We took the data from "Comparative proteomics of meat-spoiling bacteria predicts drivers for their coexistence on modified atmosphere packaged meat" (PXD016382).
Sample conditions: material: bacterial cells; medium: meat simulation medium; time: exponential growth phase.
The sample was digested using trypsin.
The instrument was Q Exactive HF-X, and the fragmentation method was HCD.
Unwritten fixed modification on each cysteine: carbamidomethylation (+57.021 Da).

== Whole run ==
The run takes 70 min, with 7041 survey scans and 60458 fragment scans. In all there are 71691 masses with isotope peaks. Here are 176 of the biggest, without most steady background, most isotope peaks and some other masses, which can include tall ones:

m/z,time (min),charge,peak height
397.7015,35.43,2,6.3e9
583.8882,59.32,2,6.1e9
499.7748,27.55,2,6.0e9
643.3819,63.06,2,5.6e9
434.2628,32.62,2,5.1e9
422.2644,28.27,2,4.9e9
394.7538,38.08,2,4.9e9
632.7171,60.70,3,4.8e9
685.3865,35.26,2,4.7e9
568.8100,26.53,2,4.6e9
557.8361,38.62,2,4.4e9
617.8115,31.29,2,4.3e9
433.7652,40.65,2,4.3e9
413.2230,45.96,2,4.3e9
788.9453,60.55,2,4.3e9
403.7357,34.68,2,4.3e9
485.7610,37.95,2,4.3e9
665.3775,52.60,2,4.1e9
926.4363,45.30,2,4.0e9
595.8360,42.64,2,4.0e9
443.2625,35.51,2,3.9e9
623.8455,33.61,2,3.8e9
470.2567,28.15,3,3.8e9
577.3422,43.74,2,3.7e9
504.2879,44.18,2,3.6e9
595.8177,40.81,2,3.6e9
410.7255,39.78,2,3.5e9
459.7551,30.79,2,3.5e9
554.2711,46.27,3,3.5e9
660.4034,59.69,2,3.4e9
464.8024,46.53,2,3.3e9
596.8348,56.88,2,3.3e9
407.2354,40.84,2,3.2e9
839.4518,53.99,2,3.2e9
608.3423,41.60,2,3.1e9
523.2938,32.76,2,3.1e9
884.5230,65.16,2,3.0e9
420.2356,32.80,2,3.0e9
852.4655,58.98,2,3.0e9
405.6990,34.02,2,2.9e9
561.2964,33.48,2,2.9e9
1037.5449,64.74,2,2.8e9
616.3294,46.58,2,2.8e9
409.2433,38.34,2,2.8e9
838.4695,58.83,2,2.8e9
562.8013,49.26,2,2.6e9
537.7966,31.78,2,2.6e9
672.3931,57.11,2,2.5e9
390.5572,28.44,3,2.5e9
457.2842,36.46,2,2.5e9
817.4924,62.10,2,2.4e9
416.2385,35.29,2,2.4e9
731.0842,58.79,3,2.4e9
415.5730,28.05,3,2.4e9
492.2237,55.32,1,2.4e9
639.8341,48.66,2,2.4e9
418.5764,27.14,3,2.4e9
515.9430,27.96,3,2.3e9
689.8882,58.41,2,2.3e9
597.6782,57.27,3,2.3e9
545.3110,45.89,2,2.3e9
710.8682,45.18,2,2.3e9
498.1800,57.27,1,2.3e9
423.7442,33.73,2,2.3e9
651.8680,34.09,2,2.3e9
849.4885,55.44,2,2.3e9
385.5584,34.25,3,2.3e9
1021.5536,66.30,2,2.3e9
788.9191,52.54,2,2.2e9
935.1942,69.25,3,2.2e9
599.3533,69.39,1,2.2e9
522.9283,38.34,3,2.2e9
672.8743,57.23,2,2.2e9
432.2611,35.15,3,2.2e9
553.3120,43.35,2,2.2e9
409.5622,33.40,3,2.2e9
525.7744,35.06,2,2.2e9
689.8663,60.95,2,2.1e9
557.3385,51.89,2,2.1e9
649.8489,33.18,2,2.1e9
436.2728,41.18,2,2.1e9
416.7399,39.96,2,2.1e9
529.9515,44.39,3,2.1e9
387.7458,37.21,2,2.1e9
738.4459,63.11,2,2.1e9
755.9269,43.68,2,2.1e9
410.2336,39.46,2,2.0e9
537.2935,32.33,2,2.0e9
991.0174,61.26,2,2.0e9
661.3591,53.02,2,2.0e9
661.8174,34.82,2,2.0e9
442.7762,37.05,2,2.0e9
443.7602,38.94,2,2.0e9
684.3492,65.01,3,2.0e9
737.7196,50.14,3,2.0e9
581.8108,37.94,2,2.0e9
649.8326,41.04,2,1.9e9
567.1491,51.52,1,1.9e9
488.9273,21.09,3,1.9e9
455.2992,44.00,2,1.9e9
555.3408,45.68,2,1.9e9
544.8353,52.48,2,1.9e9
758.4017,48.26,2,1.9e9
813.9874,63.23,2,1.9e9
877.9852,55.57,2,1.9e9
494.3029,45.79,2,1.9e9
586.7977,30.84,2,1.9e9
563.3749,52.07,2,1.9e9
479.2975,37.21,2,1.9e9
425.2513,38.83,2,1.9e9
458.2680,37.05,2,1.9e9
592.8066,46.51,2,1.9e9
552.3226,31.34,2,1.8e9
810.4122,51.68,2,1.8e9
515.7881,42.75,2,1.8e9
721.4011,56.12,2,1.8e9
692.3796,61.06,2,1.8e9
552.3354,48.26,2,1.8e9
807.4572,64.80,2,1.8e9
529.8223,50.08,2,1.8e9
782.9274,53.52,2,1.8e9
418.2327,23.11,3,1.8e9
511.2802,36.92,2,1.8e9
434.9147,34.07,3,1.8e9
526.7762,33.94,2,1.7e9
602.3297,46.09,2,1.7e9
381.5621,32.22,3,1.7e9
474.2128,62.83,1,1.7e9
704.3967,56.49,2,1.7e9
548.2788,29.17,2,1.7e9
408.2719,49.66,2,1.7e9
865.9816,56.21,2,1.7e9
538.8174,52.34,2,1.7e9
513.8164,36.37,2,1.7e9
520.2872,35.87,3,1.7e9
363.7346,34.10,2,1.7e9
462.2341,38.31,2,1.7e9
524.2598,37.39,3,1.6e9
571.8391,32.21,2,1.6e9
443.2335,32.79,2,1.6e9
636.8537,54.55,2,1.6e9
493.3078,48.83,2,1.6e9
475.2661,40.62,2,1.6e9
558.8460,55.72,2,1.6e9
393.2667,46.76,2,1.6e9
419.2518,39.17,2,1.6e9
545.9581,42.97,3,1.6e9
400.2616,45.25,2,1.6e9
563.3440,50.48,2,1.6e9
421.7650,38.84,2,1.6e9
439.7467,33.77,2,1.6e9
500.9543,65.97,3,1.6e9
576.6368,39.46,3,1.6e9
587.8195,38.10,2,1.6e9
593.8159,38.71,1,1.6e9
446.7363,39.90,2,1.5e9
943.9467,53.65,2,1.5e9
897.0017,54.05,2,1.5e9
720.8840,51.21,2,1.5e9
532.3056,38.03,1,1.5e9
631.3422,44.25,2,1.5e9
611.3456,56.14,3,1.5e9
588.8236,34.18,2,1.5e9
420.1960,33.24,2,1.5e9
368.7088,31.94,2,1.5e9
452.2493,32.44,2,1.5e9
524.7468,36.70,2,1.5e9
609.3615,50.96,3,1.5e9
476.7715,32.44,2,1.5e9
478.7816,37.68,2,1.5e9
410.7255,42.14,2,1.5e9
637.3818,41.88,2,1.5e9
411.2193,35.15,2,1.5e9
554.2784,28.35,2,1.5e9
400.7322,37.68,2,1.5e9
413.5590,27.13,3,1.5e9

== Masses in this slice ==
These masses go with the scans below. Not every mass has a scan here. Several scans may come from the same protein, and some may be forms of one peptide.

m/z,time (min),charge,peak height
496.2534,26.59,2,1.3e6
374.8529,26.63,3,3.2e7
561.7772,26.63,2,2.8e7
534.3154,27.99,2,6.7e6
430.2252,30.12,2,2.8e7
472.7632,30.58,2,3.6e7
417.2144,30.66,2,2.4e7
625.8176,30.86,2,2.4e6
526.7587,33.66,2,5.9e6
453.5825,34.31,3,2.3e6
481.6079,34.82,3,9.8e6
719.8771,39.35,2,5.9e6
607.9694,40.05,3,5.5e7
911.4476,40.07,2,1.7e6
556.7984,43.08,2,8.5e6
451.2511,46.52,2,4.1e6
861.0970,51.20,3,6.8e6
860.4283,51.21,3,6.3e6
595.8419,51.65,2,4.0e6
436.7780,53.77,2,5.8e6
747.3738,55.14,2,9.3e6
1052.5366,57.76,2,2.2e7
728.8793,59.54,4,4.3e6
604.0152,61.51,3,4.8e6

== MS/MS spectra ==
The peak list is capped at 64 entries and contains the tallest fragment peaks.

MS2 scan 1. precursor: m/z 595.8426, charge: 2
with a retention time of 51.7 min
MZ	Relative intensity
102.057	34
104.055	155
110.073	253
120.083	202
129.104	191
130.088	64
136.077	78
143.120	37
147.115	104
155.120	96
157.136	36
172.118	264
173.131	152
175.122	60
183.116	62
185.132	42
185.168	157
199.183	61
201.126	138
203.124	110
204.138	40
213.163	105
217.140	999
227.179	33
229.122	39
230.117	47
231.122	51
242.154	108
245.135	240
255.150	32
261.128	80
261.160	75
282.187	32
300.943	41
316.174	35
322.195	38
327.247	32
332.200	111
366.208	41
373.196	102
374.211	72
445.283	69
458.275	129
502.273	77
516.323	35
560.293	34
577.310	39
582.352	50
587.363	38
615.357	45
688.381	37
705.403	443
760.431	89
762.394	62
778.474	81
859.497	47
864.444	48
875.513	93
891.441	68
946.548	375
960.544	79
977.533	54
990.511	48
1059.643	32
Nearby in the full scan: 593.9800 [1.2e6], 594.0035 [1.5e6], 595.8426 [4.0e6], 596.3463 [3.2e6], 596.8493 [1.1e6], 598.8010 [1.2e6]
Sequence: MIAGLPYIANK 99%
Assigned peaks:
imm(M): 104.06
y1-H2O: 129.10
y1-NH3: 130.09
imm(Y): 136.08
y1: 147.12
internal IA-CO: 157.14
internal IA: 185.13
a2: 217.14
internal IAG: 242.15
b2: 245.14
internal PY: 261.13
y2: 261.16
b3: 316.17
y3: 332.20
b4: 373.20
internal LPY: 374.21
y4: 445.28
y6-NH3: 688.38
y6: 705.40
y8: 875.51
y9: 946.55
y10: 1059.64

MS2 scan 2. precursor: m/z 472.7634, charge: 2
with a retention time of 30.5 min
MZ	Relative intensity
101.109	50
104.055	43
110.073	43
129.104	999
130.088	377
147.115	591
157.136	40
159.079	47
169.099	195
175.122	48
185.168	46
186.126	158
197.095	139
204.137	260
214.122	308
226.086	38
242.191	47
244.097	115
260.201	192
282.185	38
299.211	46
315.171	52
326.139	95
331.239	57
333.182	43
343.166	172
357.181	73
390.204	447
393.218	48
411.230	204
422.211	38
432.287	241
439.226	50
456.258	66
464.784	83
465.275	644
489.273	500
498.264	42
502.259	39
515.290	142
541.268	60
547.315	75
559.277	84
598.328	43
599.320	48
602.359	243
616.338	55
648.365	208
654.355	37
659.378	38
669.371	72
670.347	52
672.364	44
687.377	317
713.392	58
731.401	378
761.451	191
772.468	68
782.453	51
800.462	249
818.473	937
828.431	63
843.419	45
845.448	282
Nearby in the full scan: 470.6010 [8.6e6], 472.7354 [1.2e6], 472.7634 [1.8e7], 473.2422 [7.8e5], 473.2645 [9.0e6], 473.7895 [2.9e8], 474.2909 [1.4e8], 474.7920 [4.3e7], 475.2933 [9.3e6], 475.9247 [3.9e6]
Sequence: VNELVGEGK 99%
Assigned peaks:
imm(K): 101.11
y1-H2O: 129.10
y1-NH3: 130.09
y1: 147.12
a2: 186.13
b2-NH3: 197.10
y2: 204.14
b2: 214.12
internal GEG-H2O: 226.09
internal GEG: 244.10
a3: 315.17
b3-NH3: 326.14
y3: 333.18
b3: 343.17
internal NEL: 357.18
y4: 390.20
b4-NH3: 439.23
y5: 489.27
y6: 602.36
y7-H2O: 713.39
y7: 731.40
y8: 845.45

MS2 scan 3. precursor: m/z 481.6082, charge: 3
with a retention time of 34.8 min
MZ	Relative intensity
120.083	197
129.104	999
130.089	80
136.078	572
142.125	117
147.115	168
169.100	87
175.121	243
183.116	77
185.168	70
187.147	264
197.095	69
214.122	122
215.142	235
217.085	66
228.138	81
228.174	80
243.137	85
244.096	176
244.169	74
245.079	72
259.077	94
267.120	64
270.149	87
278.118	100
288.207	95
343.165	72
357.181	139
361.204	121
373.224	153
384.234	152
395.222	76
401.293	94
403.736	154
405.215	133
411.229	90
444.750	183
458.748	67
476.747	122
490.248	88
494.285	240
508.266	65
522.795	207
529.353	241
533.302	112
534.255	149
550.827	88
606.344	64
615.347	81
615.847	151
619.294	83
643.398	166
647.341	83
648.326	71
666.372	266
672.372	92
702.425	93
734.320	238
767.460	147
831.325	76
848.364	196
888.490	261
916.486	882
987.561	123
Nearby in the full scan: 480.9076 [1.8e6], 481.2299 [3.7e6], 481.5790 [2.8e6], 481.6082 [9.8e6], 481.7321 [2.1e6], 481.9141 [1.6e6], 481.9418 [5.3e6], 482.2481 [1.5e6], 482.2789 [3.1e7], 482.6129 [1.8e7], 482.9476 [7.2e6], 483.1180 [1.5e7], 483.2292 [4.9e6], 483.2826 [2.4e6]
Against scan 2, the neutral mass is about 498.29 Da heavier. Shared peaks include that scan's b2, b3 and y1. Moved by the same mass: that scan's y2 to 702.43 (y7 here), y4 to 888.49 (y9 here), y5 to 987.56 (y10 here).
Sequence: VNELVGEGKIEGAK 99%
Assigned peaks:
y1-H2O: 129.10
y1-NH3: 130.09
y1: 147.12
b2-NH3: 197.10
b2: 214.12
b3: 343.17
y9++: 444.75
y10++: 494.29
y11++: 550.83
y12-H2O++: 606.34
y12++: 615.35
y13++: 672.37
y7: 702.43
y9: 888.49
y10: 987.56
Another precursor seems to contribute: ITSVKPTALETER (3+, m/z 482.28): y1 175.12, b2 215.14, y3 405.22, y4 534.26, y5 647.34, y8 916.49

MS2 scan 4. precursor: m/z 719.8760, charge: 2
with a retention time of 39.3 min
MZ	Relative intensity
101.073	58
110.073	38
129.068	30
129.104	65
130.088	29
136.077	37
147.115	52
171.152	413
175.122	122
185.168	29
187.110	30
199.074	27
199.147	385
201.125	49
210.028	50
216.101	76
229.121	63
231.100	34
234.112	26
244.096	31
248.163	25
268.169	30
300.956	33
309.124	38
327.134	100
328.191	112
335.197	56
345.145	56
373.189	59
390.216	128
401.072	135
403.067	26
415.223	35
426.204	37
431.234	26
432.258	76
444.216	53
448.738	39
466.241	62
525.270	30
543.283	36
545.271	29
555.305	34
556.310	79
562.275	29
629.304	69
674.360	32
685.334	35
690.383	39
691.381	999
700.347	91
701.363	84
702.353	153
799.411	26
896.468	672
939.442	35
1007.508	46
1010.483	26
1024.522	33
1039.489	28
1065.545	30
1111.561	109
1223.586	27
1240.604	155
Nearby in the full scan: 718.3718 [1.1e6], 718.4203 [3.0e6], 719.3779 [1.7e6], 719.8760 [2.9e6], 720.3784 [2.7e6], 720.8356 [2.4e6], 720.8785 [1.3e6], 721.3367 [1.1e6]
Sequence: VVESQPVAYMSTK 99%
Assigned peaks:
imm(Q): 101.07
y1-H2O: 129.10
y1-NH3: 130.09
imm(Y): 136.08
y1: 147.12
a2: 171.15
b2: 199.15
internal VE-CO: 201.13
internal SQ: 216.10
internal VE: 229.12
y2: 248.16
internal PVA: 268.17
internal ESQ-H2O: 327.13
b3: 328.19
y3: 335.20
internal ESQ: 345.15
b4: 415.22
internal PVAY: 431.23
internal VESQ: 444.22
y8++: 448.74
y4: 466.24
b5-H2O: 525.27
b5: 543.28
internal PVAYM: 562.28
y5: 629.30
y6: 700.35
y7: 799.41
y8: 896.47
y9-NH3: 1007.51
y9: 1024.52
y10: 1111.56
y11-NH3: 1223.59
y11: 1240.60

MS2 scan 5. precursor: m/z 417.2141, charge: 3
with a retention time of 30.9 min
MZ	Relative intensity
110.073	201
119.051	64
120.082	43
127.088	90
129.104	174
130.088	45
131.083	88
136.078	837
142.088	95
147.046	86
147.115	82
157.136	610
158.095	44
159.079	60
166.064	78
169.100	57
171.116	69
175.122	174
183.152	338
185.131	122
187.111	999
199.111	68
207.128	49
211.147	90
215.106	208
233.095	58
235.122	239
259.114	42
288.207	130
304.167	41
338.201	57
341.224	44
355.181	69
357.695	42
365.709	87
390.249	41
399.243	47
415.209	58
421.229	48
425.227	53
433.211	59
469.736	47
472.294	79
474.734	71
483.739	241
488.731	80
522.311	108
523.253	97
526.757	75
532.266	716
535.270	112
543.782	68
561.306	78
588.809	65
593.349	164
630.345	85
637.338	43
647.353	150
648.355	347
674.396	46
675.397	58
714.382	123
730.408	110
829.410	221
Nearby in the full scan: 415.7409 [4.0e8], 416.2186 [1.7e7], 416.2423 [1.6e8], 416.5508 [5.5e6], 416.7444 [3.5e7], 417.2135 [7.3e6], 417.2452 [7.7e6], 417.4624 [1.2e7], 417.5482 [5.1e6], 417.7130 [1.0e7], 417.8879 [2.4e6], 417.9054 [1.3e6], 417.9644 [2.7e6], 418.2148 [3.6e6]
Sequence: YNNQHASFIR 99%
Assigned peaks:
imm(H): 110.07
imm(F): 120.08
imm(Y): 136.08
y1-NH3: 158.10
y1: 175.12
y2: 288.21
y6++: 365.71
y7-NH3++: 421.23
y4: 522.31
y9-NH3++: 535.27
y9++: 543.78
y5: 593.35
y6: 730.41

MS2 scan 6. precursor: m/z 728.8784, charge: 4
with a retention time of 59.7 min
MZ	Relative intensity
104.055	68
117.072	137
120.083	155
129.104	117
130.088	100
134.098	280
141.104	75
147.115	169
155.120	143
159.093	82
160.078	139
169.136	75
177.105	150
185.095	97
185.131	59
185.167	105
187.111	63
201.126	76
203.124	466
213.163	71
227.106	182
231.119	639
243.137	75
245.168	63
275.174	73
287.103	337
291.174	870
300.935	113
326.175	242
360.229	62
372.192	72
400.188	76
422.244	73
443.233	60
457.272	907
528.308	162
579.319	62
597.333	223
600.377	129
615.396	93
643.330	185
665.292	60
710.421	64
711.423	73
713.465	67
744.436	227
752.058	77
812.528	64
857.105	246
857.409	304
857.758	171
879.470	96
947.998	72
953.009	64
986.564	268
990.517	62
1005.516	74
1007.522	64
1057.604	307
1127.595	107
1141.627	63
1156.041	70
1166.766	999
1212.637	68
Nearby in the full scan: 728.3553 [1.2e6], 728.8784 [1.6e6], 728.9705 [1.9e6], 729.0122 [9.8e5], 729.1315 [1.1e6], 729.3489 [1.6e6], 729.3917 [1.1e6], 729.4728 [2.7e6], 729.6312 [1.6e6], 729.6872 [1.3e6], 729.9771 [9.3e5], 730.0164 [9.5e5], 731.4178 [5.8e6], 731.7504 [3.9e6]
Sequence: VMIPSMPDHPFVYWATTNHVSELLK 90%
Assigned peaks:
imm(M): 104.06
imm(F): 120.08
y1-H2O: 129.10
y1-NH3: 130.09
y1: 147.12
imm(W): 159.09
a2: 203.12
b2: 231.12
y19+++: 752.06
y22+++: 857.11
y16++: 953.01
y19++: 1127.60
y10: 1141.63

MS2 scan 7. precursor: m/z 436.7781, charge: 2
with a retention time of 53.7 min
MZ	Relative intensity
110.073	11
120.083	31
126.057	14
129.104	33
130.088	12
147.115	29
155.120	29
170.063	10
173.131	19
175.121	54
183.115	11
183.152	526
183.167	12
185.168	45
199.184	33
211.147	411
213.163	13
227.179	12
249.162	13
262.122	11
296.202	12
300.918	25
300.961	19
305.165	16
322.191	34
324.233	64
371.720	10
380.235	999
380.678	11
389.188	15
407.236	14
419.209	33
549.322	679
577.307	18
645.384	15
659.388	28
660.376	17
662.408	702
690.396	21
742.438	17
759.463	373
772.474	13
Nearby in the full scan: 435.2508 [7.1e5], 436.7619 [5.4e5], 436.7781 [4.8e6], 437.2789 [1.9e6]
Sequence: LPLINFR 95%
Assigned peaks:
imm(F): 120.08
y1: 175.12
a2: 183.15
internal LI-CO: 199.18
b2: 211.15
internal LI: 227.18
internal NF: 262.12
y2-NH3: 305.17
y2: 322.19
b3: 324.23
y6-NH3++: 371.72
y6++: 380.24
y3-NH3: 419.21
y4: 549.32
y5-NH3: 645.38
y5: 662.41
y6-NH3: 742.44
y6: 759.46

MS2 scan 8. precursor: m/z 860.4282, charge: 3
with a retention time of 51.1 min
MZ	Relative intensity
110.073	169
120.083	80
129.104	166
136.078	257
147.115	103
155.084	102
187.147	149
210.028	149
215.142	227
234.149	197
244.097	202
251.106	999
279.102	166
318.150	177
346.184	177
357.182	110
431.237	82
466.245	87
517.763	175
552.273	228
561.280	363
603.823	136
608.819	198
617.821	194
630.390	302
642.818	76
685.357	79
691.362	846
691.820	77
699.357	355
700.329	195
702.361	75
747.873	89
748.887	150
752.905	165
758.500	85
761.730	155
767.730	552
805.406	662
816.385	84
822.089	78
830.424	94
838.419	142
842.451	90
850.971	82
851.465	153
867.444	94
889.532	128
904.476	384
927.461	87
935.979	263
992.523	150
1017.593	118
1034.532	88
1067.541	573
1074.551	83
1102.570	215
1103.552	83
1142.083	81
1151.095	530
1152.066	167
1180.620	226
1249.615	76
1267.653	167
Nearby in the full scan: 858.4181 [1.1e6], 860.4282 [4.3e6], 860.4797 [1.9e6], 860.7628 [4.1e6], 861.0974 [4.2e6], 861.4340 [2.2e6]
Sequence: DYPGYIHTVEHSIYVNPQFSGR 99%
Assigned peaks:
imm(H): 110.07
imm(F): 120.08
imm(Y): 136.08
internal PG: 155.08
a2: 251.11
b2: 279.10
internal YPG: 318.15
y6++: 346.18
internal PGYI: 431.24
y4: 466.25
y6: 691.36
b12++: 700.33
b13-H2O++: 747.87
y20+++: 767.73
y7: 805.41
y21+++: 822.09
y15++: 867.44
y8: 904.48
y16-NH3++: 927.46
y16++: 935.98
y17++: 992.52
y9: 1067.54
y19++: 1102.57
y20-H2O++: 1142.08
y20++: 1151.10
y10: 1180.62
y11: 1267.65

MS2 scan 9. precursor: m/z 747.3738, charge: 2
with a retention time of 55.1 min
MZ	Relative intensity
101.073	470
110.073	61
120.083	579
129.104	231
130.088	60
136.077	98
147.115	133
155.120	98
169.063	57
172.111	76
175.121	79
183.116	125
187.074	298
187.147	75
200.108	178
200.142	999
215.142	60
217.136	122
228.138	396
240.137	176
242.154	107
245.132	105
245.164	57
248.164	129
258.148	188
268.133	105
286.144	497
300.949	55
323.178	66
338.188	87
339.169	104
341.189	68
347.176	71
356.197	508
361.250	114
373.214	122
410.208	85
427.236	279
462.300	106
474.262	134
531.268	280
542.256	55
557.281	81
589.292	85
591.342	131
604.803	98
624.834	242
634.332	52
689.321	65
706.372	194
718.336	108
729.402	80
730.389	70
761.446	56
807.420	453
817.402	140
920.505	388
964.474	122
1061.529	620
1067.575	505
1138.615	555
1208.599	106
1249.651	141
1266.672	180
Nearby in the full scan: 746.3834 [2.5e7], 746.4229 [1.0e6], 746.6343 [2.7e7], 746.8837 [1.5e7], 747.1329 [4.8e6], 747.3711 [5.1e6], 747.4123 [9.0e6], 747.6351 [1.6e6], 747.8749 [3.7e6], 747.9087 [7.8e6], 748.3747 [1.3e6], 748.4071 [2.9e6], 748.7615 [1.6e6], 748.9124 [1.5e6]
Sequence: EGVFPFVEDTPEK 99%
Assigned peaks:
imm(F): 120.08
y1-H2O: 129.10
y1-NH3: 130.09
y1: 147.12
b2-H2O: 169.06
b2: 187.07
a3: 258.15
b3-H2O: 268.13
b3: 286.14
y3: 373.21
y4: 474.26
y9++: 531.27
y5: 589.29
y10++: 604.80
internal PFVEDT: 689.32
y6: 718.34
y7: 817.40
y8: 964.47
y9: 1061.53
y10: 1208.60
Another precursor seems to contribute: NLQAFLTDETLTK (2+, m/z 747.41): b2 228.14, y2 248.16, b3 356.20, y3 361.25, b4 427.24, y4 462.30, y5 591.34, y6 706.37, y7 807.42, y8 920.51, y9 1067.58, y10 1138.62, y11 1266.67

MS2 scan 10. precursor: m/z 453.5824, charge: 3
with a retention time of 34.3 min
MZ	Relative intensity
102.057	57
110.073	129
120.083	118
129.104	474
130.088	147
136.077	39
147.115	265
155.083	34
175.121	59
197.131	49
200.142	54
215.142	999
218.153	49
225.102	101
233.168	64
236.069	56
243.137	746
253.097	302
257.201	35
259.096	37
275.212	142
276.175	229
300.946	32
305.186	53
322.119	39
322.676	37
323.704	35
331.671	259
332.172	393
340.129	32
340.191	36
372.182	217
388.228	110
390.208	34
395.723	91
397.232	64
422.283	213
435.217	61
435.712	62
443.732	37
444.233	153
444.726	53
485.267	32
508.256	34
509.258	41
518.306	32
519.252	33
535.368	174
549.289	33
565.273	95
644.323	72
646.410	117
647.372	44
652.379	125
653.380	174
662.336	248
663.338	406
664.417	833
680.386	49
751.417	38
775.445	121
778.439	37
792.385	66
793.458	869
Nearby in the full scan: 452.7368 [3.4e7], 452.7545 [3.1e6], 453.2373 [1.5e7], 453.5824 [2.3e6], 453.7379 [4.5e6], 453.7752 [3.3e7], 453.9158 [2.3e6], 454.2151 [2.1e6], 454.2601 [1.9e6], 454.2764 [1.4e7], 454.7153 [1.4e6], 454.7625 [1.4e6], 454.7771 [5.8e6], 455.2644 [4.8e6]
Sequence: none found

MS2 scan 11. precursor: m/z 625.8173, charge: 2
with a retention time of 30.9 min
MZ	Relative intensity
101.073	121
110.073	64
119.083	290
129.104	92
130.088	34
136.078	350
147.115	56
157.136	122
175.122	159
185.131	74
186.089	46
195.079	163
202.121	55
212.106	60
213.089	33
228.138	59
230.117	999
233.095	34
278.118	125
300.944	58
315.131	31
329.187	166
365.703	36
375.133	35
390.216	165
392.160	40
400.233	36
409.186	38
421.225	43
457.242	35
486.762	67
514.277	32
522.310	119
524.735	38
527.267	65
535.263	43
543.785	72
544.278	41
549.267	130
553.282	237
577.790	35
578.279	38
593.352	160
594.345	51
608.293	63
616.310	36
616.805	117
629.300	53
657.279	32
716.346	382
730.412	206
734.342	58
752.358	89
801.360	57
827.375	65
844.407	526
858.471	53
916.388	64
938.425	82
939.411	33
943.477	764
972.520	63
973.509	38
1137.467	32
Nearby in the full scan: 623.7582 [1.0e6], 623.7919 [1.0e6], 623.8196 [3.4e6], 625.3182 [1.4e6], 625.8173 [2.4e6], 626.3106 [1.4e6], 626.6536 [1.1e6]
Sequence: YNNQHASFIR at M+1 99%
Assigned peaks:
imm(Q): 101.07
imm(H): 110.07
imm(Y): 136.08
y1: 175.12
b2: 278.12
y6++: 365.70
b3-NH3: 375.13
b3: 392.16
y7-NH3++: 421.23
y8++: 486.76
y4: 522.31
y9-NH3++: 535.26
y9++: 543.79
y5: 593.35
precursor-H2O++: 616.31
precursor-NH3++: 616.81
b5: 657.28
y6: 730.41
y7: 858.47
y8: 972.52

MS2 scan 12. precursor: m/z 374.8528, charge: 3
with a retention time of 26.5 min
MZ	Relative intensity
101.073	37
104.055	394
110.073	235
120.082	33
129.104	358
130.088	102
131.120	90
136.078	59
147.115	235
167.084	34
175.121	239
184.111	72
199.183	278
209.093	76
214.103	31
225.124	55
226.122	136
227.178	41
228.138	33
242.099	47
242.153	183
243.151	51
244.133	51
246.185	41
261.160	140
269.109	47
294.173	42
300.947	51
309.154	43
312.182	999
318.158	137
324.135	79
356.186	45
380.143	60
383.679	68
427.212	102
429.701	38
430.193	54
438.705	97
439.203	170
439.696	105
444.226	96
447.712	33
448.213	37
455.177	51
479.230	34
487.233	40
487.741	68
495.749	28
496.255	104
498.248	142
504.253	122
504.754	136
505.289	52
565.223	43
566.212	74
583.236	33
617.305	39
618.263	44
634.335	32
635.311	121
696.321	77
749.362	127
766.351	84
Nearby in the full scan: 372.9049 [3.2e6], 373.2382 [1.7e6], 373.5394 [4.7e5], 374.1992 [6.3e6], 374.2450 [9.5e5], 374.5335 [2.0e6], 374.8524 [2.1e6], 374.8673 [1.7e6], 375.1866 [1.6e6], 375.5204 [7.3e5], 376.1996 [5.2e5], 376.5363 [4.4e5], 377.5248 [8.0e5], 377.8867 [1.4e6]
Sequence: MNKDEMLNK 99%
Assigned peaks:
imm(M): 104.06
y1-H2O: 129.10
y1-NH3: 130.09
y1: 147.12
y2-NH3: 244.13
y2: 261.16
y5-NH3++: 309.15
y8-NH3++: 487.74
y8++: 496.26
y4: 505.29
y5-NH3: 617.31
b5: 618.26
y5: 634.34
y6: 749.36

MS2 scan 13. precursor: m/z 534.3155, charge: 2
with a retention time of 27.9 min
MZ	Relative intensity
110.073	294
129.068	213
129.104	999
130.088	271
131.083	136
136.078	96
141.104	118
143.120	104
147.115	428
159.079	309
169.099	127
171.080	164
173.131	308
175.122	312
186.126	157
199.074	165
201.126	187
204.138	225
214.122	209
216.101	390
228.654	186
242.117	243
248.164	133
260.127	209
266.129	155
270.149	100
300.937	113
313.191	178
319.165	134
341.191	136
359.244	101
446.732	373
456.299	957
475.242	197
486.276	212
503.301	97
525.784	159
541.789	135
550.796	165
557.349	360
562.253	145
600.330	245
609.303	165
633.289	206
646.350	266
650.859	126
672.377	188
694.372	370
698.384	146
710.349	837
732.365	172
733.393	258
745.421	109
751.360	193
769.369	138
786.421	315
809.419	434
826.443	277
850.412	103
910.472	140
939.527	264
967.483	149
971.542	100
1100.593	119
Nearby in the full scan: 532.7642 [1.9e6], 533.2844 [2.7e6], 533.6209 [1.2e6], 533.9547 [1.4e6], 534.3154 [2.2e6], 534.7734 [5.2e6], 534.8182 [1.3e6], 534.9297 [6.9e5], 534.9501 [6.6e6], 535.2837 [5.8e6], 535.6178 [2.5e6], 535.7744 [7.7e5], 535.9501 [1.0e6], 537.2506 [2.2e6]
Sequence: KLQTYTSVK 90%
Assigned peaks:
y1-NH3: 130.09
imm(Y): 136.08
y1: 147.12
y6: 698.38
y7-NH3: 809.42
y7: 826.44
y8: 939.53

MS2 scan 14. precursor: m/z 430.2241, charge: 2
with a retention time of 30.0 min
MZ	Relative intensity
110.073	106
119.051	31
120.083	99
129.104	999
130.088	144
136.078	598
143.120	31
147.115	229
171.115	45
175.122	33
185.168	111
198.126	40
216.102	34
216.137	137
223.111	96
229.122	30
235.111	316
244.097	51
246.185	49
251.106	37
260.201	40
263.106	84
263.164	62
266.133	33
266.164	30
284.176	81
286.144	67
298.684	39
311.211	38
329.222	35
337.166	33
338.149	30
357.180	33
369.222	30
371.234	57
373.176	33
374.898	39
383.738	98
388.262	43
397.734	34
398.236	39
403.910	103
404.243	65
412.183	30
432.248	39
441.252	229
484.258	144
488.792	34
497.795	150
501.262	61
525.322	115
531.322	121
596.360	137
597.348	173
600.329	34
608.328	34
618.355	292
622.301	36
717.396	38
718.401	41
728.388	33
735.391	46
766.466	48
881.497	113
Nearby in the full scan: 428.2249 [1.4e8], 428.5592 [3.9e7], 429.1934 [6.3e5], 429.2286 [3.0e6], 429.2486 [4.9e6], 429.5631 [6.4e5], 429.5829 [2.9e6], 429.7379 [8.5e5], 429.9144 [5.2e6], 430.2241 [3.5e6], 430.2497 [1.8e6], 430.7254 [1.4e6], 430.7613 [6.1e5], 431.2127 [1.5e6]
Sequence: DFIAEHK 95%
Assigned peaks:
imm(H): 110.07
imm(F): 120.08
y1-NH3: 130.09
y1: 147.12
a2: 235.11
b2: 263.11
y2: 284.18
y4: 484.26

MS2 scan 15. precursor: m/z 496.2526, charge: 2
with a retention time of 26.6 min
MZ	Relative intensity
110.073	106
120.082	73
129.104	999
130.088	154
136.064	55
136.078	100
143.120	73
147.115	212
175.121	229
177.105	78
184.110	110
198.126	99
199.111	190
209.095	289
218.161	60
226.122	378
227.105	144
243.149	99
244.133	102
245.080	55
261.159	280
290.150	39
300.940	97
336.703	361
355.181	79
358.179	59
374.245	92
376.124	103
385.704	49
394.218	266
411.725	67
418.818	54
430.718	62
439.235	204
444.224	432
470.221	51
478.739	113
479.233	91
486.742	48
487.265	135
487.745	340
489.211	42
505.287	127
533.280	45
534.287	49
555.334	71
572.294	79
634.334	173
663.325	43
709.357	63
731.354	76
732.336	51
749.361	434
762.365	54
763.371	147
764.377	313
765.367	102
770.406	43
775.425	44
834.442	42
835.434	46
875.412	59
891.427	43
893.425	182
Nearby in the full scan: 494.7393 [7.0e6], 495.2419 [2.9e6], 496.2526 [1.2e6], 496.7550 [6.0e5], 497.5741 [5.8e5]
Compared with scan 12, this peptide measures about 131.05 Da lighter. Shared peaks include scan 12's y1, y2, y4, y5 and y6.
Sequence: NKDEMLNK 99%
Assigned peaks:
y1-H2O: 129.10
y1-NH3: 130.09
y1: 147.12
b2-NH3: 226.12
b2: 243.15
y2-NH3: 244.13
y2: 261.16
b3: 358.18
y3: 374.25
internal DEM: 376.12
y7-NH3++: 430.72
y7++: 439.24
precursor-NH3++: 487.75
internal DEML: 489.21
y4: 505.29
y5: 634.33
b6: 731.35
y6-NH3: 732.34
y6: 749.36

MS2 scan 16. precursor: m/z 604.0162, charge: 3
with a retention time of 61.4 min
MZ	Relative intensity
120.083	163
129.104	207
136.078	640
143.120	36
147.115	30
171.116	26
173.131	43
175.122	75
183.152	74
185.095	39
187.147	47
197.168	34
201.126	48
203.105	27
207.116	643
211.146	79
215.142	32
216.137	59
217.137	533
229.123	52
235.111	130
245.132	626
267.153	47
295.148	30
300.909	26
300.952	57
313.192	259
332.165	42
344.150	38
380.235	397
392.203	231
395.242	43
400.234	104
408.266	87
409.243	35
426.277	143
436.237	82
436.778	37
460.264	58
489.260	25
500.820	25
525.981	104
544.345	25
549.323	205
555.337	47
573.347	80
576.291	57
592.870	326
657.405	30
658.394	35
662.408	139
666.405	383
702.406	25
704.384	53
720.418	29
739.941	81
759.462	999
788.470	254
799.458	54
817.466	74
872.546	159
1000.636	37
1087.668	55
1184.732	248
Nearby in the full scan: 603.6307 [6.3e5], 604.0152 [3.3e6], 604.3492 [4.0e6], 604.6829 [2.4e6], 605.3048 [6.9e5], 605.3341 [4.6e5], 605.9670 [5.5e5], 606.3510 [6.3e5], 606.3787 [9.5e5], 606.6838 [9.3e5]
Against scan 7, the neutral mass is about 937.49 Da heavier. Recurring here: scan 7's y1, y4, y5, y6 and y6++.
Sequence: AYPFFPSKLPLINFR 99%
Assigned peaks:
imm(F): 120.08
imm(Y): 136.08
y1: 175.12
internal LP-CO: 183.15
internal PS: 185.10
a2: 207.12
internal LP: 211.15
internal SK: 216.14
internal PF-CO: 217.14
b2: 235.11
internal PF: 245.13
internal FF-CO: 267.15
internal FF: 295.15
internal PSK: 313.19
b3: 332.17
y6++: 380.24
internal PFF: 392.20
internal PSKL: 426.28
y3: 436.24
y7++: 436.78
internal FPSK: 460.26
internal PFFP: 489.26
y13+++: 525.98
y9++: 544.35
y4: 549.32
internal PFFPS: 576.29
y10++: 592.87
y11-H2O++: 657.41
y5: 662.41
y11++: 666.41
internal PFFPSK: 704.38
y12++: 739.94
y6: 759.46
y13++: 788.47
y7: 872.55
y8: 1000.64
y9: 1087.67
y10: 1184.73

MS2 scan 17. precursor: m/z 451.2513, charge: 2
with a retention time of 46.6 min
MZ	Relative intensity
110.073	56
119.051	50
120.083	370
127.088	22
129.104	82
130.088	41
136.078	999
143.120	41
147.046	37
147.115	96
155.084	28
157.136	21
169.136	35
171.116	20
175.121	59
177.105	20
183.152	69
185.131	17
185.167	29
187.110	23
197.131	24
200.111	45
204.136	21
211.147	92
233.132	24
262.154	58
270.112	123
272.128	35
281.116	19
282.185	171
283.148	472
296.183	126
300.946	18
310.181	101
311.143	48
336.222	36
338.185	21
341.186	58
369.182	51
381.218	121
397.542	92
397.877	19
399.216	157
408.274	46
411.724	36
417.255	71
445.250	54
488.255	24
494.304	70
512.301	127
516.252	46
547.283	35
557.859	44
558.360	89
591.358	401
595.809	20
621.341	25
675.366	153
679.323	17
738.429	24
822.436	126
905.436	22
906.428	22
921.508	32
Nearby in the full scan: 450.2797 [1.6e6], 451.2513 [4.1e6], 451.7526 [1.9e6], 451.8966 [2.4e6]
Sequence: YFPLAYK 99%
Assigned peaks:
imm(F): 120.08
y1-H2O: 129.10
y1-NH3: 130.09
imm(Y): 136.08
y1: 147.12
internal LA-CO: 157.14
internal PL-CO: 183.15
internal LA: 185.13
internal PL: 211.15
internal PLA: 282.19
a2: 283.15
y5++: 296.18
y2: 310.18
b2: 311.14
y3: 381.22
internal PLAY: 445.25
y4: 494.30
y5: 591.36
y6: 738.43

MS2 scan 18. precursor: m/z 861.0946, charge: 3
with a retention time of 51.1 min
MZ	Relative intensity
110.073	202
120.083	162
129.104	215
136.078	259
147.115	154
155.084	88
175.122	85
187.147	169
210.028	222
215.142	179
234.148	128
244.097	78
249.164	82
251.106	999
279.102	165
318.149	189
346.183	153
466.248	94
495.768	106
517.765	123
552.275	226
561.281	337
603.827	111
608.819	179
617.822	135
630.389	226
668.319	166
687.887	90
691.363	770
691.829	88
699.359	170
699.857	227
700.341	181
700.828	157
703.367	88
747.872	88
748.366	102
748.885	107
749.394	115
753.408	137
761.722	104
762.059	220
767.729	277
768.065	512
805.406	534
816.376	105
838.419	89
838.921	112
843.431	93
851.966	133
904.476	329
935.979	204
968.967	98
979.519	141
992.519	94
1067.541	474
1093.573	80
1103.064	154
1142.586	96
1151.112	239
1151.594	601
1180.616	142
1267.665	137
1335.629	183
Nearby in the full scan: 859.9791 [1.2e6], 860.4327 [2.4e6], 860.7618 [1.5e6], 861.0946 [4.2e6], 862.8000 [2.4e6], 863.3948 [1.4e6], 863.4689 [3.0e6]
Sequence: DYPGYIHTVEHSIYVNPQFSGR at M+2 99%
Assigned peaks:
imm(H): 110.07
imm(F): 120.08
imm(Y): 136.08
y1: 175.12
a2: 251.11
b2: 279.10
internal YPG: 318.15
y6++: 346.18
y4: 466.25
y6: 691.36
b13-H2O++: 747.87
y20+++: 767.73
y20+++ 13C: 768.07
y7: 805.41
y8: 904.48
y16++: 935.98
y17++: 992.52
y9: 1067.54
y20-NH3++: 1142.59
y10: 1180.62
y11: 1267.67

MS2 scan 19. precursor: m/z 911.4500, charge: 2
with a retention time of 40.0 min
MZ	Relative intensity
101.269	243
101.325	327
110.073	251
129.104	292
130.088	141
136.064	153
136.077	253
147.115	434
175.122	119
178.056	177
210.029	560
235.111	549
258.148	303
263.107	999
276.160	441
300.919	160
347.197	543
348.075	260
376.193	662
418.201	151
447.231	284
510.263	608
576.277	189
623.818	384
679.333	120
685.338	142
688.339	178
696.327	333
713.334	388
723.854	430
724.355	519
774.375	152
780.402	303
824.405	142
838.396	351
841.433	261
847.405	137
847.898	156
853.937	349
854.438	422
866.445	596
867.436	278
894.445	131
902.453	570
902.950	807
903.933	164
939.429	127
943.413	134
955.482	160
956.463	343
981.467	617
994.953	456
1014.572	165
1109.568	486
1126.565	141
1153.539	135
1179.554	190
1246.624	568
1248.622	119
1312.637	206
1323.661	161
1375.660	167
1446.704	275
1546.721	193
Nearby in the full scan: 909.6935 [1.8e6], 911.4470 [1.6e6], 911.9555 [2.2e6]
Relative to scan 14, the neutral mass is about 962.45 Da heavier. The peaks in common include scan 14's b2 and y1. Moved by the same mass: that scan's y2 to 1246.62 (y11 here), y4 to 1446.70 (y13 here).
Sequence: DFIAEHKDGLGEYAEK 99%
Assigned peaks:
imm(H): 110.07
y1-H2O: 129.10
y1-NH3: 130.09
imm(Y): 136.08
y1: 147.12
a2: 235.11
y2-H2O: 258.15
b2: 263.11
y2: 276.16
y3: 347.20
b3: 376.19
b4: 447.23
y4: 510.26
b5: 576.28
y11++: 623.82
y12-H2O++: 679.33
a6: 685.34
y12++: 688.34
y6: 696.33
b6: 713.33
y13++: 723.85
y13++ 13C: 724.36
y14++: 780.40
b7-NH3: 824.41
b15++: 838.40
b7: 841.43
y15++: 853.94
y15++ 13C: 854.44
y8: 866.45
precursor-H2O++: 902.45
precursor-H2O++ 13C: 902.95
b8-NH3: 939.43
b8: 956.46
y9: 981.47
y10: 1109.57
b10: 1126.57
y11: 1246.62
b12: 1312.64
y12: 1375.66
y13: 1446.70

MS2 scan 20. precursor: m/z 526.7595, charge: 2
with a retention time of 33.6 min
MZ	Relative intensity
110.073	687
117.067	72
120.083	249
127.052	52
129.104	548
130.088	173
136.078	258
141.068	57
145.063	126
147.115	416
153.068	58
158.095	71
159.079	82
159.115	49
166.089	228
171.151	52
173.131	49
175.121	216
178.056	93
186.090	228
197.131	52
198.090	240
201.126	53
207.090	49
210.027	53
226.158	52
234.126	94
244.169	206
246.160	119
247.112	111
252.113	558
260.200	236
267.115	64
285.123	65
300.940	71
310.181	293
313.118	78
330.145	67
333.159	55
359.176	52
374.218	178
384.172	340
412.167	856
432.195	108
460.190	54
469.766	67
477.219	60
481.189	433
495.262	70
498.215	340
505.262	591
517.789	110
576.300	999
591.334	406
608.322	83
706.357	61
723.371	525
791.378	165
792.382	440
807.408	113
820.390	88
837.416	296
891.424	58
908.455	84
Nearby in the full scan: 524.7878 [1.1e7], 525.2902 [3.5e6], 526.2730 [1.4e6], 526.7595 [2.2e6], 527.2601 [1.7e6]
Sequence: GSANFAMQAR 99%
Assigned peaks:
a2: 117.07
imm(F): 120.08
b2-H2O: 127.05
b2: 145.06
y1-NH3: 158.10
y1: 175.12
b3-H2O: 198.09
y2: 246.16
b4-NH3: 313.12
b4: 330.15
internal ANF: 333.16
y3: 374.22
b5-NH3: 460.19
b5: 477.22
y4: 505.26
y5: 576.30
y6: 723.37
y7-NH3: 820.39
y7: 837.42
y8-NH3: 891.42
y8: 908.46

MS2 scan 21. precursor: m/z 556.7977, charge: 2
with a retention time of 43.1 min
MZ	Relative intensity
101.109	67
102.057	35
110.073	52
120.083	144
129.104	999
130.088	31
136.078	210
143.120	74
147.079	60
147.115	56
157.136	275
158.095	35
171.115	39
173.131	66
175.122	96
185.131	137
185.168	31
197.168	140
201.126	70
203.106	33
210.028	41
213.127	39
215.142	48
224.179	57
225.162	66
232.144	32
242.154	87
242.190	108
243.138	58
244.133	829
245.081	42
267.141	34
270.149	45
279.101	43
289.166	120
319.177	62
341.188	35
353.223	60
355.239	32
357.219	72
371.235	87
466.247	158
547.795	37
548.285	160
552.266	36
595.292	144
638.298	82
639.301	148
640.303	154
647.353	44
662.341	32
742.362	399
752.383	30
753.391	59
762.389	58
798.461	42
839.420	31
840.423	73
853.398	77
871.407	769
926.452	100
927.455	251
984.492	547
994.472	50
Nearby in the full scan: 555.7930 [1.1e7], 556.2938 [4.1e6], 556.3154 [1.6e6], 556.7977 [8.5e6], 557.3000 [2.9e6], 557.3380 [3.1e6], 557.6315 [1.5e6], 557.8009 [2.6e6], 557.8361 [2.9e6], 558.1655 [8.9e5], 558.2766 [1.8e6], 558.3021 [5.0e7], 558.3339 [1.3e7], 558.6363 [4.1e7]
Sequence: KLEFEFSGR 99%
Assigned peaks:
a1: 101.11
imm(E): 102.06
imm(F): 120.08
y1-NH3: 158.10
y1: 175.12
b2-H2O: 224.18
b2-NH3: 225.16
y2: 232.14
b2: 242.19
y3: 319.18
b3-H2O: 353.22
b3: 371.24
y4: 466.25
precursor-H2O++: 547.80
precursor-NH3++: 548.29
y5: 595.29
b5: 647.35
y6: 742.36
y7-H2O: 853.40
y7: 871.41
y8: 984.49

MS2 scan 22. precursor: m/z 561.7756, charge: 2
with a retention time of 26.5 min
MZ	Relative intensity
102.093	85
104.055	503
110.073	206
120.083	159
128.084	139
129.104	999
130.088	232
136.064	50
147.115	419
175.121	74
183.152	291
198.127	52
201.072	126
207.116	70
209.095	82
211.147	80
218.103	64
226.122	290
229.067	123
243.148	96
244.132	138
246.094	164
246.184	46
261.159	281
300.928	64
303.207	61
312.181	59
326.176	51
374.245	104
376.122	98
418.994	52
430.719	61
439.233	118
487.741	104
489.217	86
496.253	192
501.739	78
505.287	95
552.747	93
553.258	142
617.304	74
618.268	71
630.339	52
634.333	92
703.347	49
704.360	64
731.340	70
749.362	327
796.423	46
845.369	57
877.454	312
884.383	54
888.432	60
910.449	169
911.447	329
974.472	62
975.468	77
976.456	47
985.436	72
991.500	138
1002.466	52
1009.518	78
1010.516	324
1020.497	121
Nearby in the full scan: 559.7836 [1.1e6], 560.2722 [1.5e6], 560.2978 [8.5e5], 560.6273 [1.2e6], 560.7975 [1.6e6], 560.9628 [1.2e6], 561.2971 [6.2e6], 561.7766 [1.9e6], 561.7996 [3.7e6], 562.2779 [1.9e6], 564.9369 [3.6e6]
The same neutral mass as scan 12, in a different charge state and at about the same time. The peaks in common include that scan's b5, y1, y2, y4, y5, y6 and y8++.
Sequence: MNKDEMLNK 99%
Assigned peaks:
imm(M): 104.06
y1-H2O: 129.10
y1-NH3: 130.09
y1: 147.12
b2-NH3: 229.07
y2-H2O: 243.15
y2-NH3: 244.13
b2: 246.09
y2: 261.16
y3: 374.25
internal DEM: 376.12
y7-NH3++: 430.72
y7++: 439.23
y8-NH3++: 487.74
b4: 489.22
y8++: 496.25
y4: 505.29
precursor-NH3++: 553.26
y5-NH3: 617.30
b5: 618.27
y5: 634.33
y6-H2O: 731.34
y6: 749.36
b7-NH3: 845.37
y7: 877.45
y8-NH3: 974.47
y8: 991.50

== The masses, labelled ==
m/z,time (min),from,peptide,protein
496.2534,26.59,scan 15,NKDEMLNK,Isoleucyl-tRNA synthetase (A0A291KEF0)
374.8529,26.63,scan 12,MNKDEMLNK,Isoleucyl-tRNA synthetase (A0A291KEF0)
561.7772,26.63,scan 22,MNKDEMLNK,Isoleucyl-tRNA synthetase (A0A291KEF0)
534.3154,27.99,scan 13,KLQTYTSVK,TetR/AcrR family transcriptional regulator (A0A1D2K1L3)
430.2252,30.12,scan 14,DFIAEHK,Isoleucyl-tRNA synthetase (A0A291KEF0)
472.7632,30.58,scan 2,VNELVGEGK,Isoleucyl-tRNA synthetase (A0A291KEF0)
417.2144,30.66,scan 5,YNNQHASFIR,TetR/AcrR family transcriptional regulator (A0A1D2K1L3)
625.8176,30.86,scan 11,YNNQHASFIR at M+1,TetR/AcrR family transcriptional regulator (A0A1D2K1L3)
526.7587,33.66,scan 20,GSANFAMQAR,clsA
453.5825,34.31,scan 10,not assigned,-
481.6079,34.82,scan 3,VNELVGEGKIEGAK,Isoleucyl-tRNA synthetase (A0A291KEF0)
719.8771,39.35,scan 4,VVESQPVAYMSTK,divIB
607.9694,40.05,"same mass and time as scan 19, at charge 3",DFIAEHKDGLGEYAEK,Isoleucyl-tRNA synthetase (A0A291KEF0)
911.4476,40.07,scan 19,DFIAEHKDGLGEYAEK,Isoleucyl-tRNA synthetase (A0A291KEF0)
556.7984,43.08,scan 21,KLEFEFSGR,N-acetyltransferase (A0A1D2L9X4)
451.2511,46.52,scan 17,YFPLAYK,clsA
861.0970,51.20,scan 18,DYPGYIHTVEHSIYVNPQFSGR at M+2,N-acetyltransferase (A0A1D2L9X4)
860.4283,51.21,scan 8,DYPGYIHTVEHSIYVNPQFSGR,N-acetyltransferase (A0A1D2L9X4)
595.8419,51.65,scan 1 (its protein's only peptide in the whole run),MIAGLPYIANK,maa (rests on one peptide)
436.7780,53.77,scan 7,LPLINFR,clsA
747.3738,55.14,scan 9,EGVFPFVEDTPEK,clsA
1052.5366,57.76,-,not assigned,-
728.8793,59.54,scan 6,VMIPSMPDHPFVYWATTNHVSELLK,clsA
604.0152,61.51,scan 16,AYPFFPSKLPLINFR,clsA

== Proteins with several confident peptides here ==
- Scans 2, 3, 12, 14, 15, 19 and 22: 6 peptides of Isoleucyl-tRNA synthetase (BTBSAS_30070, A0A291KEF0). These scans cover residues 1-39 of its 62 residues.
- Scans 5, 11 and 13: 2 peptides of TetR/AcrR family transcriptional regulator (CNY62_03595, A0A1D2K1L3). These scans cover residues 62-71 and 73-81 of its 193 residues.
- Scans 6, 7, 9, 16, 17 and 20: 6 peptides of Cardiolipin synthase (clsA, A0A2X0S7H1). These scans cover residues 90-102, 205-219, 266-275, 297-303 and 368-392 of its 488 residues.
- Scans 8, 18 and 21: 2 peptides of N-acetyltransferase (BTBSAS_220023, A0A1D2L9X4). These scans cover residues 72-93 and 132-140 of its 165 residues.